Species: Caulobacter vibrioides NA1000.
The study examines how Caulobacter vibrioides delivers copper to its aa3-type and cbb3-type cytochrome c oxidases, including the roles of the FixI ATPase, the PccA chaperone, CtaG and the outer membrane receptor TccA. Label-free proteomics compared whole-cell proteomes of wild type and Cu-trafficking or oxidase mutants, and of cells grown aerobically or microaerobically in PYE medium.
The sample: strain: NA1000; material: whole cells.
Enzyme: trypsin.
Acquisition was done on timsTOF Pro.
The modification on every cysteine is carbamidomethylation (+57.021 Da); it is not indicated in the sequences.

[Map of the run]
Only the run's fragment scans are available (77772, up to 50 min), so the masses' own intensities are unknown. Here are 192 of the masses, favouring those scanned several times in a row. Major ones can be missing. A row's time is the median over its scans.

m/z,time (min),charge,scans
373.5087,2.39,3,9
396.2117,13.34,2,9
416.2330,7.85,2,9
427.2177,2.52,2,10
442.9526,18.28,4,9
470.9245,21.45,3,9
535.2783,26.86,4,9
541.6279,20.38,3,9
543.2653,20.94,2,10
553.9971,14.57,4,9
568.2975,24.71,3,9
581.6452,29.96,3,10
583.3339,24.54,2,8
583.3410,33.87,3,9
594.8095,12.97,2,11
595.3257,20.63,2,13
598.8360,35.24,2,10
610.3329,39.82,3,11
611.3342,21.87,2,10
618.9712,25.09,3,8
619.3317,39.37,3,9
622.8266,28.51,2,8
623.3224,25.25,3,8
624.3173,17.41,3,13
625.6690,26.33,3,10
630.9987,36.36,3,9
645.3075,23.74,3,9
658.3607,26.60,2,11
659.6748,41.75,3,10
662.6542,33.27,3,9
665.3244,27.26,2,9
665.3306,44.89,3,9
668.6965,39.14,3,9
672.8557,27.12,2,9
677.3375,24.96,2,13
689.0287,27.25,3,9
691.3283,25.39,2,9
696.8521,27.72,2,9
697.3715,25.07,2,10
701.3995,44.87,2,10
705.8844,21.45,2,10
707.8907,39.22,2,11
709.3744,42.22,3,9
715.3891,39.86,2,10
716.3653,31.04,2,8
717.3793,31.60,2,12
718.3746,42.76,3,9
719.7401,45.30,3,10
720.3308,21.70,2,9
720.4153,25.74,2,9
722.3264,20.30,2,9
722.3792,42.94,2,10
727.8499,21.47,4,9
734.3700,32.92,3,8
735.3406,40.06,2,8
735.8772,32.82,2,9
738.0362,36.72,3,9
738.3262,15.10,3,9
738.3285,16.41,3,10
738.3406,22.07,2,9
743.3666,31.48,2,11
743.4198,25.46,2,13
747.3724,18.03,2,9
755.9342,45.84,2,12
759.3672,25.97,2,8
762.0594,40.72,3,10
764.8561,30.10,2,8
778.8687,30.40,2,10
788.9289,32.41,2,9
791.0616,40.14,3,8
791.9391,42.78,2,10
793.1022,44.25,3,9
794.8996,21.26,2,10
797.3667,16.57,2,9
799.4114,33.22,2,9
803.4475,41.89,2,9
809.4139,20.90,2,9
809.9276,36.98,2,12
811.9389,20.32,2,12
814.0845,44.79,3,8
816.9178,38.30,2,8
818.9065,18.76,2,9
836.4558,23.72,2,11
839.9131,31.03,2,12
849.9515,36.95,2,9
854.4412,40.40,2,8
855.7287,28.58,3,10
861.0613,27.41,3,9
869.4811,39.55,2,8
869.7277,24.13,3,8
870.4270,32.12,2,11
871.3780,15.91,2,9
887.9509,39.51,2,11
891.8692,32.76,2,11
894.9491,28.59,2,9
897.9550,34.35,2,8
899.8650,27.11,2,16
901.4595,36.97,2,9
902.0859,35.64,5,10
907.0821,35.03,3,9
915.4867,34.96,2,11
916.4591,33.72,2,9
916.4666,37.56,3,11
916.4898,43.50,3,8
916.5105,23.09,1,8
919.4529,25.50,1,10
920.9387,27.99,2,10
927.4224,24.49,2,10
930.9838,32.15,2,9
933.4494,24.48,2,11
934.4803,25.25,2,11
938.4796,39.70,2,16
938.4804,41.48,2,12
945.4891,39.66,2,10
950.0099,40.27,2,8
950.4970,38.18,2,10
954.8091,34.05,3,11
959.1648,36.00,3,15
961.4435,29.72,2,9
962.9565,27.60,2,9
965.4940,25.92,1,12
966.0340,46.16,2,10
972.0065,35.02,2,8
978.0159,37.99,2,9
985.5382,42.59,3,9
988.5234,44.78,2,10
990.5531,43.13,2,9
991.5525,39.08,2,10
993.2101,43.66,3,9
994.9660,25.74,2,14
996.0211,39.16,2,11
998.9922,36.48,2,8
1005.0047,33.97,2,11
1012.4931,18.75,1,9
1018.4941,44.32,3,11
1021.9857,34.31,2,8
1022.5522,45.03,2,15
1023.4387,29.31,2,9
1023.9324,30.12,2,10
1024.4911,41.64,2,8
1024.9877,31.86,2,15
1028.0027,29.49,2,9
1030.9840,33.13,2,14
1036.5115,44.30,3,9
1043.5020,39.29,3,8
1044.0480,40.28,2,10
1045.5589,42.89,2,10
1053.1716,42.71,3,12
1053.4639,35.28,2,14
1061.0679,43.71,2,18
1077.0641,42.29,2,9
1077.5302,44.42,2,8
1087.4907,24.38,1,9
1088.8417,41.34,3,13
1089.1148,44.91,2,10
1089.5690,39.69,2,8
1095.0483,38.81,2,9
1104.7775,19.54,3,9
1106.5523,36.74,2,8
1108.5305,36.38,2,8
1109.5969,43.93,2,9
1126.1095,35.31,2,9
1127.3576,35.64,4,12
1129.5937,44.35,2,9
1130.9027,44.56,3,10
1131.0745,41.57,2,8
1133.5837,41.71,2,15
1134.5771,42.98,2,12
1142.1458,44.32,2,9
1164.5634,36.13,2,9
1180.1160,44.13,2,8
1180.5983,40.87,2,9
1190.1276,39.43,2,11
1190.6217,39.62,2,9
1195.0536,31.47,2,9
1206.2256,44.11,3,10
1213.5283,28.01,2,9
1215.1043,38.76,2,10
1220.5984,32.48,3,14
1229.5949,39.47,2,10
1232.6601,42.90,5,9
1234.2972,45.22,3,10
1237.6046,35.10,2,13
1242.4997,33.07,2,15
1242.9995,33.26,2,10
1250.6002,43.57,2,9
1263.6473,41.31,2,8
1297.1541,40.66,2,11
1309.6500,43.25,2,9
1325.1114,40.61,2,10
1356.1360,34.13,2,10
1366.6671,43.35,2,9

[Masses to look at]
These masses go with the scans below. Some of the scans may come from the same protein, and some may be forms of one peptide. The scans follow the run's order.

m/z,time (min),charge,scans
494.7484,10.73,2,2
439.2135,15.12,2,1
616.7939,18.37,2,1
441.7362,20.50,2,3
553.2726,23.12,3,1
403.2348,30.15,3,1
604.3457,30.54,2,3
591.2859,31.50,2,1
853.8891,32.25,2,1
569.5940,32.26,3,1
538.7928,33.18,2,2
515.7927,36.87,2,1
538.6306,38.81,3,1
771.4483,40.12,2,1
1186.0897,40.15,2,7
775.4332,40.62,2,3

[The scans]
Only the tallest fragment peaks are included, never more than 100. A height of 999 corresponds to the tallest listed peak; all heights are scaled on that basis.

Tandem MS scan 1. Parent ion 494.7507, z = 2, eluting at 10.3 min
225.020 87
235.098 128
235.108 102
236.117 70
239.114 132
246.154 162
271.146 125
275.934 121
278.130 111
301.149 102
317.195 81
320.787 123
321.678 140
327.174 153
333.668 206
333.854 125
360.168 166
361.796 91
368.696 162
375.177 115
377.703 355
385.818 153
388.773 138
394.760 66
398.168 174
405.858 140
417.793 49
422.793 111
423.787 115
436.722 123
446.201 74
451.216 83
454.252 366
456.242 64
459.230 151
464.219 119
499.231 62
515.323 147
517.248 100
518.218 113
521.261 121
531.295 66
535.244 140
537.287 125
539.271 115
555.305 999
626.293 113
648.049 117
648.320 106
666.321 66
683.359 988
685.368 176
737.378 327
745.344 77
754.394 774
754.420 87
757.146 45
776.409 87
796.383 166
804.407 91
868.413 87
Hits:
  AYAQTHAAR | 0.99
Peak annotations: {"b2": 235.108, "int. TH": 239.114, "y2": 246.154, "int. AQT": 301.149, "y3": 317.195, "y6-NH3++": 333.668, "y7-H2O++": 368.696, "y7++": 377.703, "y4": 454.252, "y8++": 459.230, "b5-H2O": 517.248, "b5-NH3": 518.218, "b5": 535.244, "y5-H2O": 537.287, "y5": 555.305, "y6-NH3": 666.321, "y6": 683.359, "y7-NH3": 737.378, "y7": 754.394, "b8-H2O": 796.383}

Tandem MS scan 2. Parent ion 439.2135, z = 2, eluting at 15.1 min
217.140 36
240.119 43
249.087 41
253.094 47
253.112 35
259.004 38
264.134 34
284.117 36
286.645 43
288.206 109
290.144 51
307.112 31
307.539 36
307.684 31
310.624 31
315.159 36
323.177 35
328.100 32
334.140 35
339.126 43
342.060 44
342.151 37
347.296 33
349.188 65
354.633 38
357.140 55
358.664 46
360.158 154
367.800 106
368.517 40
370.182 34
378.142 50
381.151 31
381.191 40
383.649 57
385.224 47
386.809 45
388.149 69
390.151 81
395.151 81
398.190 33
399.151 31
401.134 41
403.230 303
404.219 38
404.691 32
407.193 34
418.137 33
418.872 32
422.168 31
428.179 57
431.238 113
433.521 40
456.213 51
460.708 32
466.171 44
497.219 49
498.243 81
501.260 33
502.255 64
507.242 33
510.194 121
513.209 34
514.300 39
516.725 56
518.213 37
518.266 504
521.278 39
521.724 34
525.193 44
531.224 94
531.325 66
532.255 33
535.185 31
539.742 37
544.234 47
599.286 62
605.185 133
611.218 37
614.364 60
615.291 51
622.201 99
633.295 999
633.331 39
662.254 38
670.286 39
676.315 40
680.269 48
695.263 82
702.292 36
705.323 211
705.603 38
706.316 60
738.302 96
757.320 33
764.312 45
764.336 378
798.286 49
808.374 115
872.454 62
Hits:
  LMDSANAR | 0.98
Peak annotations: {"a2": 217.140, "b3-H2O": 342.151, "b3": 360.158, "int. DSAN": 388.149, "y4": 431.238, "y5": 518.266, "y6-H2O": 615.291, "y6": 633.295, "y7": 764.336}

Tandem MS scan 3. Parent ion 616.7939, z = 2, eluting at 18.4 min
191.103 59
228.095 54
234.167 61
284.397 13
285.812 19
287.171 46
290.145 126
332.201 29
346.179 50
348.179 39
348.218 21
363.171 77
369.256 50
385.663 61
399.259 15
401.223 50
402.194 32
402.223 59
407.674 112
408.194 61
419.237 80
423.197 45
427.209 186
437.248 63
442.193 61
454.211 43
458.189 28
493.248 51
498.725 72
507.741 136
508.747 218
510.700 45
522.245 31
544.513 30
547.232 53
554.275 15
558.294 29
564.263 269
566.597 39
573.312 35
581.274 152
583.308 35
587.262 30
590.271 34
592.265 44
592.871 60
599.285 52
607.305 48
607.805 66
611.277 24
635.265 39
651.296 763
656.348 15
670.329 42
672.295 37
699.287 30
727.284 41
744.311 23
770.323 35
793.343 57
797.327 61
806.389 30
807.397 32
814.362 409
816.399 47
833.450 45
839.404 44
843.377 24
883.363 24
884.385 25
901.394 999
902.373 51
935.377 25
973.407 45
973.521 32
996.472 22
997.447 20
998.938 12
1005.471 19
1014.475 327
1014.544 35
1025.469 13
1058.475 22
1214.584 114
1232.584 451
Hits:
  AFISYSHHDR | 0.99
Peak annotations: {"y2": 290.145, "b3": 332.201, "b4-H2O": 401.223, "b4": 419.237, "y3": 427.209, "y7-H2O++": 442.193, "y8++": 507.741, "y4-NH3": 547.232, "y4": 564.263, "y9++": 581.274, "y5": 651.296, "y6-NH3": 797.327, "b7": 806.389, "y6": 814.362, "y7-H2O": 883.363, "y7": 901.394, "y8-H2O": 996.472, "y8-NH3": 997.447, "y8": 1014.475, "b9": 1058.475, "parent": 1232.584}

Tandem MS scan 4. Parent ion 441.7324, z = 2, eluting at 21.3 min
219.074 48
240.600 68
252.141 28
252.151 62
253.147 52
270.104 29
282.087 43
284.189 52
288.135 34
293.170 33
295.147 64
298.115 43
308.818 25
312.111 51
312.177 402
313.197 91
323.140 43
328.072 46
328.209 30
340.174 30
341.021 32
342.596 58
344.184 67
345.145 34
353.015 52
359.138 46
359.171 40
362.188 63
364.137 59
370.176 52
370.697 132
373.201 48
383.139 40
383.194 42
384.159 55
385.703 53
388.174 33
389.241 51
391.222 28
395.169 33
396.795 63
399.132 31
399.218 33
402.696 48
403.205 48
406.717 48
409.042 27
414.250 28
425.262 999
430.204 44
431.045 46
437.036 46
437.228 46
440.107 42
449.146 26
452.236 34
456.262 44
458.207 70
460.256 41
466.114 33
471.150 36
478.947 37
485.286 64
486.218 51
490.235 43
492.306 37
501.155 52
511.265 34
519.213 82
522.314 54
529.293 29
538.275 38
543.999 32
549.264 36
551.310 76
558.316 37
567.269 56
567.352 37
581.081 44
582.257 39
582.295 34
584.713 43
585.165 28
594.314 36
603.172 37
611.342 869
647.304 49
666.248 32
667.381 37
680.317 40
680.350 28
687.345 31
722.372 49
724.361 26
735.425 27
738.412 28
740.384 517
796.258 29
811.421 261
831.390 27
Hits:
  AAEWLHR | 0.99
Peak annotations: {"y2": 312.177, "y5++": 370.697, "y3": 425.262, "int. WLH": 437.228, "b4": 458.207, "y4-NH3": 594.314, "y4": 611.342, "y5-H2O": 722.372, "y5": 740.384, "y6": 811.421}

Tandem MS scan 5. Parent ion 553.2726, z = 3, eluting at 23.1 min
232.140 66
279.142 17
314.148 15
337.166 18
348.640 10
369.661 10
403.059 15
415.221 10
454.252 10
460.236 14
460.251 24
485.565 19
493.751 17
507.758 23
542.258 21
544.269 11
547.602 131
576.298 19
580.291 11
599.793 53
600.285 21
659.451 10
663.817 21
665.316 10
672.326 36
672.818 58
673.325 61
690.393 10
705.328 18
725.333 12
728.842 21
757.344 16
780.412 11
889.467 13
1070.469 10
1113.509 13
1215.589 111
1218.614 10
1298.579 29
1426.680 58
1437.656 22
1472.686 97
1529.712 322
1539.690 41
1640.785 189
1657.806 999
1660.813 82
Hits:
  KGQEGGSWRPDLDGR | 0.99
Peak annotations: {"y2": 232.140, "b6++": 279.142, "y4": 460.251, "b9++": 493.751, "y8++": 507.758, "parent-NH3+++": 547.602, "b11++": 599.793, "y12-H2O++": 663.817, "y6": 672.326, "y12++": 672.818, "y12++ M+1": 673.325, "b13-NH3++": 705.328, "y11": 1215.589, "b13": 1426.680, "y13": 1472.686, "y14": 1529.712, "parent": 1657.806}

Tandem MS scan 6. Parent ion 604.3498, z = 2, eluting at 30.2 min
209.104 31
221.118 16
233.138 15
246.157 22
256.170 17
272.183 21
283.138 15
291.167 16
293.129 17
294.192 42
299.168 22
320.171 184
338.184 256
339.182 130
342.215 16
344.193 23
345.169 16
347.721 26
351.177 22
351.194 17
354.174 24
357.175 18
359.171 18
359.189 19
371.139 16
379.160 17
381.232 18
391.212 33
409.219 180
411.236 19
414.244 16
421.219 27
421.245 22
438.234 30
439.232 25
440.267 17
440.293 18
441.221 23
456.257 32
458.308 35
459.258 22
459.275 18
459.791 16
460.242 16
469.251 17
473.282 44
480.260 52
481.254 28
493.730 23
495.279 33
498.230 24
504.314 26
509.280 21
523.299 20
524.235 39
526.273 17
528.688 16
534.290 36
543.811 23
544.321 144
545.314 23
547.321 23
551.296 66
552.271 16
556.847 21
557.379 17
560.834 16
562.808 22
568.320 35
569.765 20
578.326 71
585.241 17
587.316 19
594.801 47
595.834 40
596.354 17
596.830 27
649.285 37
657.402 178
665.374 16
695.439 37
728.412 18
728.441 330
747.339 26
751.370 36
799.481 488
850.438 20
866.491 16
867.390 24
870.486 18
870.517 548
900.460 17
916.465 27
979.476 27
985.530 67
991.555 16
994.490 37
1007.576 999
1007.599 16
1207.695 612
Hits:
  SLHAAALANLAR | 0.99
Peak annotations: {"int. HA": 209.104, "y2": 246.157, "b3-H2O": 320.171, "b3": 338.184, "y3-NH3": 342.215, "int. HAAA": 351.177, "b4-H2O": 391.212, "b4": 409.219, "y4-NH3": 456.257, "y4": 473.282, "b5": 480.260, "a6": 523.299, "y5": 544.321, "b6": 551.296, "y11++": 560.834, "parent-NH3++": 595.834, "y6": 657.402, "y7": 728.441, "y8": 799.481, "y9": 870.517, "y10": 1007.576, "parent": 1207.695}

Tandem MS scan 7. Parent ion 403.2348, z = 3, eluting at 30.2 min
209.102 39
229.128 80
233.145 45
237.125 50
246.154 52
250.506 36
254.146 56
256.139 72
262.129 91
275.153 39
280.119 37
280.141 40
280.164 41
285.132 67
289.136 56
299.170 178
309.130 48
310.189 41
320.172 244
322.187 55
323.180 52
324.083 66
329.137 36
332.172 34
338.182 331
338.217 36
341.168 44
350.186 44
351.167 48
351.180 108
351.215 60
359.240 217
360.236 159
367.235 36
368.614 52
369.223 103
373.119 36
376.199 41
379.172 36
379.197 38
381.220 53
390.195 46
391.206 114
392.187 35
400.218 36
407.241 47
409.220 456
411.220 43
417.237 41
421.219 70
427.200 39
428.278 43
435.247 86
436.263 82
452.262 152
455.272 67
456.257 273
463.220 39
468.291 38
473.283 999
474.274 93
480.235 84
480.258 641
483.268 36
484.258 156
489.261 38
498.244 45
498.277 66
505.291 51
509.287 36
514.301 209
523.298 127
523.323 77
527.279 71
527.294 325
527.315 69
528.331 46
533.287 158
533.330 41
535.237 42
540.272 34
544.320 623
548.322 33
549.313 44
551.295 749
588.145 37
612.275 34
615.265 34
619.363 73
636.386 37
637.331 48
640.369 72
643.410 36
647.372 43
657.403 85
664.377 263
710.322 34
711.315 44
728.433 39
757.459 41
Same neutral mass as scan 6, at another charge and at about the same time. Shared peaks include that scan's b3, b4, b5, b6, y2, y4, y5 and y6.
Hits:
  SLHAAALANLAR | 0.99
Peak annotations: {"int. HA": 209.102, "y2-NH3": 229.128, "y2": 246.154, "int. HAA": 280.141, "int. LAN": 299.170, "a3": 310.189, "b3-H2O": 320.172, "int. LHA": 322.187, "b3": 338.182, "int. HAAA": 351.180, "y3": 359.240, "b4-H2O": 391.206, "b4": 409.220, "a5": 452.262, "y4-H2O": 455.272, "y4-NH3": 456.257, "y4": 473.283, "b5": 480.258, "a6": 523.298, "y5-NH3": 527.294, "b6-H2O": 533.287, "y5": 544.320, "b6": 551.295, "a7": 636.386, "y6": 657.403, "b7": 664.377}

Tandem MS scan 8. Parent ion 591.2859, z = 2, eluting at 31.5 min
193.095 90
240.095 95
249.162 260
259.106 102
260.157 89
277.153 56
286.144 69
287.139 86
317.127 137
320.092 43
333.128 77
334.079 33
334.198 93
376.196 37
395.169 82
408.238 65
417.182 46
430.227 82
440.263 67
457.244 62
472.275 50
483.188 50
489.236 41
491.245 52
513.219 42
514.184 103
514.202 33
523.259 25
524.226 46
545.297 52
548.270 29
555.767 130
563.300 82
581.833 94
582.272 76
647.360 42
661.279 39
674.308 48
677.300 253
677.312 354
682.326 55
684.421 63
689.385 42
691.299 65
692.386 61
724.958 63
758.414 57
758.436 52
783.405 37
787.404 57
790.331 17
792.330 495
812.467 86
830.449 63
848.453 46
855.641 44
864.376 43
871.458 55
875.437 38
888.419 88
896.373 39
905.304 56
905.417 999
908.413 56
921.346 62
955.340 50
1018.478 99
Hits:
  YILDGMNAER | 0.90
Peak annotations: {"a2": 249.162, "b2": 277.153, "y2-NH3": 287.139, "int. MNA": 317.127, "y4": 489.236, "parent-H2O++": 582.272, "y6": 677.300, "b7-NH3": 790.331, "y7": 792.330, "y8": 905.417}

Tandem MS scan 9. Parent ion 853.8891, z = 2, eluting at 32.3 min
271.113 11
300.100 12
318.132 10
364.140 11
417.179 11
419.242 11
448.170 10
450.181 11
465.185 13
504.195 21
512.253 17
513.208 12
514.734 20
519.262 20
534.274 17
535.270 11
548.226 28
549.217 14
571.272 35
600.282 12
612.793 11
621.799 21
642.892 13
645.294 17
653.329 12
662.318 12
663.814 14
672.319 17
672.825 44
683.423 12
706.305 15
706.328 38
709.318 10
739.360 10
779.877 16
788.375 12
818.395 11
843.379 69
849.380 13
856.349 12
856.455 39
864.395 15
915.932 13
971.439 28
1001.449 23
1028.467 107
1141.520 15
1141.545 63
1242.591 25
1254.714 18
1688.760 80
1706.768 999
Hits:
  MTMTTLGQHGDDMLR | 0.99
Peak annotations: {"b3": 364.140, "y3": 419.242, "b4": 465.185, "y9++": 514.734, "y4": 534.274, "b5-H2O": 548.226, "y10++": 571.272, "y11-H2O++": 612.793, "y11++": 621.799, "y12-NH3++": 663.814, "y12++": 672.319, "y6": 706.328, "y14++": 788.375, "y7": 843.379, "b8": 864.395, "y8": 971.439, "b9": 1001.449, "y9": 1028.467, "y10": 1141.545, "y11": 1242.591, "parent": 1706.768}

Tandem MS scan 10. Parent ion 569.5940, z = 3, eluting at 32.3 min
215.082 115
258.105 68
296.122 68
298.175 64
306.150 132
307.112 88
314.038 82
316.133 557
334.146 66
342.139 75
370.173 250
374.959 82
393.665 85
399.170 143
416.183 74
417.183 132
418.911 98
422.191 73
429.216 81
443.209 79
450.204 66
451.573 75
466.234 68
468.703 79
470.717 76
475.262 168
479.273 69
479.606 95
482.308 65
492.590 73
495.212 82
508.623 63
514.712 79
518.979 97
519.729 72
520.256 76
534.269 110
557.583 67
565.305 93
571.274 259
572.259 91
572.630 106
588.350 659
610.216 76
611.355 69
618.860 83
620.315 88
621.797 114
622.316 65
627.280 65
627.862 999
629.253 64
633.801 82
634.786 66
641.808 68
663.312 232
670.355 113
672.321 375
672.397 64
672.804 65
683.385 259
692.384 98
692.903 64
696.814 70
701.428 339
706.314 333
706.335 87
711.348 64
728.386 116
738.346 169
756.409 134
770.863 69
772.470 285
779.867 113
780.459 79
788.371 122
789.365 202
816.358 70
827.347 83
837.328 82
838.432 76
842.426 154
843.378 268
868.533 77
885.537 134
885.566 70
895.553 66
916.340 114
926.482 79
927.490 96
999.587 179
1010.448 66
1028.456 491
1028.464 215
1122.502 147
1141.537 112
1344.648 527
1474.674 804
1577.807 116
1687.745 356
The same neutral mass as scan 9, at another charge and at about the same time. Shared peaks include that scan's y6, y7, y9, y10, y10++, y11++, y12++ and y14++.
Hits:
  MTMTTLGQHGDDMLR | 0.99
Peak annotations: {"b2-H2O": 215.082, "y7++": 422.191, "y4": 534.269, "y10++": 571.274, "y11++": 621.797, "y12-H2O++": 663.312, "y12++": 672.321, "y6": 706.314, "y14++": 788.371, "y7": 843.378, "y9-H2O": 1010.448, "y9": 1028.456, "y10": 1141.537, "y13": 1474.674}

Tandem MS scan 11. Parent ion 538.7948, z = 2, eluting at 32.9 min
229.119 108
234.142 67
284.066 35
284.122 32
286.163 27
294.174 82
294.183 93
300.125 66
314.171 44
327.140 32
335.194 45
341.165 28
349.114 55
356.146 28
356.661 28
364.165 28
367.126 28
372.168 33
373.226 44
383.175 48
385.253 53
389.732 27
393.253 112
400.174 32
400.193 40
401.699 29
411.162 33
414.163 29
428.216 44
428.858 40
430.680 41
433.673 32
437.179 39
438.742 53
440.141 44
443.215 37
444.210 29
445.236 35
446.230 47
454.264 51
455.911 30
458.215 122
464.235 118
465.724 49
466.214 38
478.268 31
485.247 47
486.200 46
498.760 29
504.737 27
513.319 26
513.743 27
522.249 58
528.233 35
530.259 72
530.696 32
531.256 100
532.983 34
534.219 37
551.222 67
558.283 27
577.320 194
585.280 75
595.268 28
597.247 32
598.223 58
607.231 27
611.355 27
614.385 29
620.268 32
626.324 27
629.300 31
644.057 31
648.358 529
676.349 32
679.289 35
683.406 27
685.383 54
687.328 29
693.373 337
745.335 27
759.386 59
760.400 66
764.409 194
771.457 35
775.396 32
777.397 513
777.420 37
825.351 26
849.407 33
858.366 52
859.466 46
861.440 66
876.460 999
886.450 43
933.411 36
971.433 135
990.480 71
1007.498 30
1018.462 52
Hits:
  SLVEALETSK | 0.99
Peak annotations: {"y2": 234.142, "int. EAL": 314.171, "y3": 335.194, "y8++": 438.742, "int. EALE": 443.215, "y4-H2O": 446.230, "y4": 464.235, "y5": 577.320, "y6": 648.358, "y7-H2O": 759.386, "y7": 777.397, "y8": 876.460}
Probably mixed in: AENANWVFK, 2+, precursor 539.77. Ions: y2 294.183, y3 393.253, y5 693.373, y6 764.409, y8 1007.498

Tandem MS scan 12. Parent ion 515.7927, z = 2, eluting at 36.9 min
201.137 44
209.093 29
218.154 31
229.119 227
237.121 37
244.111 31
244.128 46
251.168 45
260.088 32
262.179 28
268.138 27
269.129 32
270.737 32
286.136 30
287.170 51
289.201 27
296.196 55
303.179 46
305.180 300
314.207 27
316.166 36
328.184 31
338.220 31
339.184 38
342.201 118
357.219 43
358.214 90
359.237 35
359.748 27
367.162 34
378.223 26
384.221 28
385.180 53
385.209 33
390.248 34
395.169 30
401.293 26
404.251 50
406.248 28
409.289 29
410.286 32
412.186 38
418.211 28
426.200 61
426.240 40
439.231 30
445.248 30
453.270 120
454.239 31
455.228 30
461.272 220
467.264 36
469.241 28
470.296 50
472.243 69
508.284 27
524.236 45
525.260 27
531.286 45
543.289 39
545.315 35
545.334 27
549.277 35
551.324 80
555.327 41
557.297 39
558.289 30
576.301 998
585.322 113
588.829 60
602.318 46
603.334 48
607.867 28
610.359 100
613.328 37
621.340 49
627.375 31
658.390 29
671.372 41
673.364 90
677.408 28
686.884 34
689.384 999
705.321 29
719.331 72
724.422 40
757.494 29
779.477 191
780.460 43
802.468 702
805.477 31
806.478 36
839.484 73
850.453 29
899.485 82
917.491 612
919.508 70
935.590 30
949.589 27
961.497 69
Hits:
  LDLLDGVSAK | 0.99
Peak annotations: {"y2": 218.154, "b2": 229.119, "int. GVS": 244.128, "y3-H2O": 287.170, "y3": 305.180, "a3": 314.207, "b3": 342.201, "int. LDGV": 385.209, "y4": 404.251, "y5": 461.272, "y6-H2O": 558.289, "y6": 576.301, "y7-H2O": 671.372, "y7": 689.384, "y8": 802.468, "y9-H2O": 899.485, "y9": 917.491}

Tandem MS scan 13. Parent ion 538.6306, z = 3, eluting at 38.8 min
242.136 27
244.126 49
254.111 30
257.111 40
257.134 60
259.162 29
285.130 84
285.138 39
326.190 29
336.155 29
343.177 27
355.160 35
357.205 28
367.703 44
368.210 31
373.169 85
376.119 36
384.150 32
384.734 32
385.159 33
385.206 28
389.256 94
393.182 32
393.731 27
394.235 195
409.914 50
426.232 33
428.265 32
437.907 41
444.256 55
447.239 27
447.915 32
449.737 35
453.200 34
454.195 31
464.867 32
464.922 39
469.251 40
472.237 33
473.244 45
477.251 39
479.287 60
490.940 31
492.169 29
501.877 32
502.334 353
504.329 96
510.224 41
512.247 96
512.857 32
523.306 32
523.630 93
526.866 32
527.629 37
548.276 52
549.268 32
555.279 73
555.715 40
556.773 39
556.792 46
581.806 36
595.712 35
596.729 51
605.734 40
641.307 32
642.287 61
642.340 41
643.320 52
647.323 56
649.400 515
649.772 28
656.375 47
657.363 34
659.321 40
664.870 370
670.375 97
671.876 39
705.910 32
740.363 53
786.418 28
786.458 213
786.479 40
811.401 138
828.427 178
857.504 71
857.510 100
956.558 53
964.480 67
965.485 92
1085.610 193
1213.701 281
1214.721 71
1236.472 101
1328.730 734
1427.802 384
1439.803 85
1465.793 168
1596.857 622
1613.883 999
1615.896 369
Hits:
  WVDKEVAHFLTLR | 0.99
Peak annotations: {"int. DKE-H2O": 355.160, "int. DKE": 373.169, "y6-H2O++": 384.734, "y3": 389.256, "y6++": 393.731, "int. AHFL": 469.251, "int. VDKE": 472.237, "y4": 502.334, "b4-NH3": 512.247, "b9-NH3++": 548.276, "b9++": 556.773, "y5": 649.400, "y11++": 664.870, "b6-NH3": 740.363, "y6": 786.458, "b7-NH3": 811.401, "b7": 828.427, "y7": 857.504, "y8": 956.558, "b8": 965.485, "y9": 1085.610, "y10": 1213.701, "y11": 1328.730, "y12": 1427.802, "parent": 1613.883}

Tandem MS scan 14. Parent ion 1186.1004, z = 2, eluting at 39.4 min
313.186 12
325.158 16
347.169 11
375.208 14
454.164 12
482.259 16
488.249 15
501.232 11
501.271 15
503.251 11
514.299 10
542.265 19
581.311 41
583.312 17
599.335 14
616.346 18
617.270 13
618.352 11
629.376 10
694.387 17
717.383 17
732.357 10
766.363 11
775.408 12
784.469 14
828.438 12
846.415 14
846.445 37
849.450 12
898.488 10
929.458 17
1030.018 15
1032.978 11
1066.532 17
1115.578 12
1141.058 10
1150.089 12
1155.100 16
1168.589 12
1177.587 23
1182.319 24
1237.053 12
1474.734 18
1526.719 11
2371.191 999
Hits:
  LQAFGVTEPTAGTDTTSISTFAR | 0.90
Peak annotations: {"b3": 313.186, "y5": 581.311, "b6": 616.346, "y6": 694.387, "b7": 717.383, "b8-H2O": 828.438, "b8": 846.445, "y20++": 1030.018, "b11": 1115.578, "parent-NH3++": 1177.587, "parent": 2371.191}

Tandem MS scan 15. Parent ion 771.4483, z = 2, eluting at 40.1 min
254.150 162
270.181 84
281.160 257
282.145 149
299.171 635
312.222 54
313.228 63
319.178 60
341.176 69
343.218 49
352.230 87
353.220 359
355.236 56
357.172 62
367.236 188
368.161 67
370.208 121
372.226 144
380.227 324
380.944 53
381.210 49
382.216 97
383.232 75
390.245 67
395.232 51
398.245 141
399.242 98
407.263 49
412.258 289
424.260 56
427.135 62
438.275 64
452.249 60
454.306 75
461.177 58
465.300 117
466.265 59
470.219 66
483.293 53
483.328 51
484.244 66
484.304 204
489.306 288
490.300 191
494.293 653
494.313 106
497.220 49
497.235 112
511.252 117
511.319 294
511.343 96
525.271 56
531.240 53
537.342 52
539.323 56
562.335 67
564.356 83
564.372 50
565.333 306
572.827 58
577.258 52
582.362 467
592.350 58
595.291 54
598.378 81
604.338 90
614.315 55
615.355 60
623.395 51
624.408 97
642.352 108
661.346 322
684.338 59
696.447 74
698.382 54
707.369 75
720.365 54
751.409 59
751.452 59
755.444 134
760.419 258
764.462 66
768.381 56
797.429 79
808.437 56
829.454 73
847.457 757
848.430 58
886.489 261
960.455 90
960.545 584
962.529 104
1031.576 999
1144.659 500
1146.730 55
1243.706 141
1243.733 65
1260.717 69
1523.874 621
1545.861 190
Hits:
  QAVVLALSVGDVATAK | 0.99
Peak annotations: {"int. AVV": 270.181, "b3-H2O": 281.160, "b3-NH3": 282.145, "b3": 299.171, "y4-H2O": 372.226, "b4-H2O": 380.227, "b4-NH3": 381.210, "b4": 398.245, "a5": 483.328, "y5": 489.306, "b5-NH3": 494.293, "b5": 511.319, "b6-H2O": 564.356, "b6-NH3": 565.333, "y12++": 572.827, "b6": 582.362, "y6": 604.338, "y7": 661.346, "y8": 760.419, "b8-H2O": 764.462, "y9-H2O": 829.454, "y9": 847.457, "y10": 960.545, "y11": 1031.576, "y12": 1144.659, "y13": 1243.733}

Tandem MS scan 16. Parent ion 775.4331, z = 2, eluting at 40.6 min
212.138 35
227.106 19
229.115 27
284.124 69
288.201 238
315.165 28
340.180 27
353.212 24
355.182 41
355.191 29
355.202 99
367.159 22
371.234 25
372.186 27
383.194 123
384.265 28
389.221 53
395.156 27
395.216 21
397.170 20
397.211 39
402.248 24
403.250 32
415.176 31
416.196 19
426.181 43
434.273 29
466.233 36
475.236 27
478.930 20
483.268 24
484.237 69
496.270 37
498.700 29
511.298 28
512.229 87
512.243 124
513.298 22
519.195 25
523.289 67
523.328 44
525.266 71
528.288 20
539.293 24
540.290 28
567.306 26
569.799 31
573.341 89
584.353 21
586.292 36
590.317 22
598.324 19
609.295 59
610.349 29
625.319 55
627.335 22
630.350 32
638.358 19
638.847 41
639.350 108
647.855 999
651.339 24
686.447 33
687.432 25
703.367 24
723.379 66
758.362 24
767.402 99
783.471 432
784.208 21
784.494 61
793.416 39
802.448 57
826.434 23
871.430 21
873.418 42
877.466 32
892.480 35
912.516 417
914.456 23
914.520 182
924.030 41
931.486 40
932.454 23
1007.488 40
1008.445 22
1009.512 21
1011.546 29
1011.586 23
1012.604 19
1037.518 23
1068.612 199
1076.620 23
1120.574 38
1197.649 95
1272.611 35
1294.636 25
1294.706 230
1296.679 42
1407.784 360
Hits:
  AALPEGVEPLAVDLR | 0.99
Peak annotations: {"int. PEG": 284.124, "y2": 288.201, "b4": 353.212, "int. PEGV": 383.194, "int. LPEG": 397.211, "b6": 539.293, "y5": 573.341, "y11-H2O++": 590.317, "b7": 638.358, "y12-H2O++": 638.847, "y12-NH3++": 639.350, "y12++": 647.855, "b8": 767.402, "y7": 783.471, "y8": 912.516, "y9": 1011.586, "y10": 1068.612, "y11": 1197.649, "y12": 1294.706, "y13": 1407.784}

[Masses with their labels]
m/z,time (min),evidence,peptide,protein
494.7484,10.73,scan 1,AYAQTHAAR,Acyl-CoA dehydrogenase (A0A0H3C5S2)
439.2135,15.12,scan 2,LMDSANAR,Tetratricopeptide repeat family protein (A0A0H3C7F9)
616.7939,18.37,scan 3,AFISYSHHDR,Tetratricopeptide repeat family protein (A0A0H3C7F9)
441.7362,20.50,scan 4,AAEWLHR,Tetratricopeptide repeat family protein (A0A0H3C7F9)
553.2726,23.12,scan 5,KGQEGGSWRPDLDGR,Tetratricopeptide repeat family protein (A0A0H3C7F9)
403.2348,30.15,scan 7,SLHAAALANLAR,Tetratricopeptide repeat family protein (A0A0H3C7F9)
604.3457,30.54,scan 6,SLHAAALANLAR,Tetratricopeptide repeat family protein (A0A0H3C7F9)
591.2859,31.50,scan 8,YILDGMNAER,Acyl-CoA dehydrogenase (A0A0H3C5S2)
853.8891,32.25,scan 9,MTMTTLGQHGDDMLR,D-xylose 1-dehydrogenase (A0A0H3C943)
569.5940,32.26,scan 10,MTMTTLGQHGDDMLR,D-xylose 1-dehydrogenase (A0A0H3C943)
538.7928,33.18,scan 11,SLVEALETSK,Tetratricopeptide repeat family protein (A0A0H3C7F9)
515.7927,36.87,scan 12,LDLLDGVSAK,Tetratricopeptide repeat family protein (A0A0H3C7F9)
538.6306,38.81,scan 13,WVDKEVAHFLTLR,Tetratricopeptide repeat family protein (A0A0H3C7F9)
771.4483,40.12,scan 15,QAVVLALSVGDVATAK,Tetratricopeptide repeat family protein (A0A0H3C7F9)
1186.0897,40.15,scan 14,LQAFGVTEPTAGTDTTSISTFAR,Acyl-CoA dehydrogenase (A0A0H3C5S2)
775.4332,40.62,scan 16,AALPEGVEPLAVDLR,Tetratricopeptide repeat family protein (A0A0H3C7F9)

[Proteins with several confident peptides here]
- Scans 1, 8 and 14: 3 peptides of Acyl-CoA dehydrogenase (CCNA_01167, A0A0H3C5S2). These scans cover residues 119-141, 237-246 and 291-299 of its 387 residues.
- Scans 2, 3, 4, 5, 6, 7, 11, 12, 13, 15 and 16: 10 peptides of Tetratricopeptide repeat family protein (CCNA_01479, A0A0H3C7F9). These scans cover residues 9-18, 20-26, 92-104, 133-147, 240-249, 411-418, 532-543, 546-560, 564-579 and 584-593 of its 687 residues.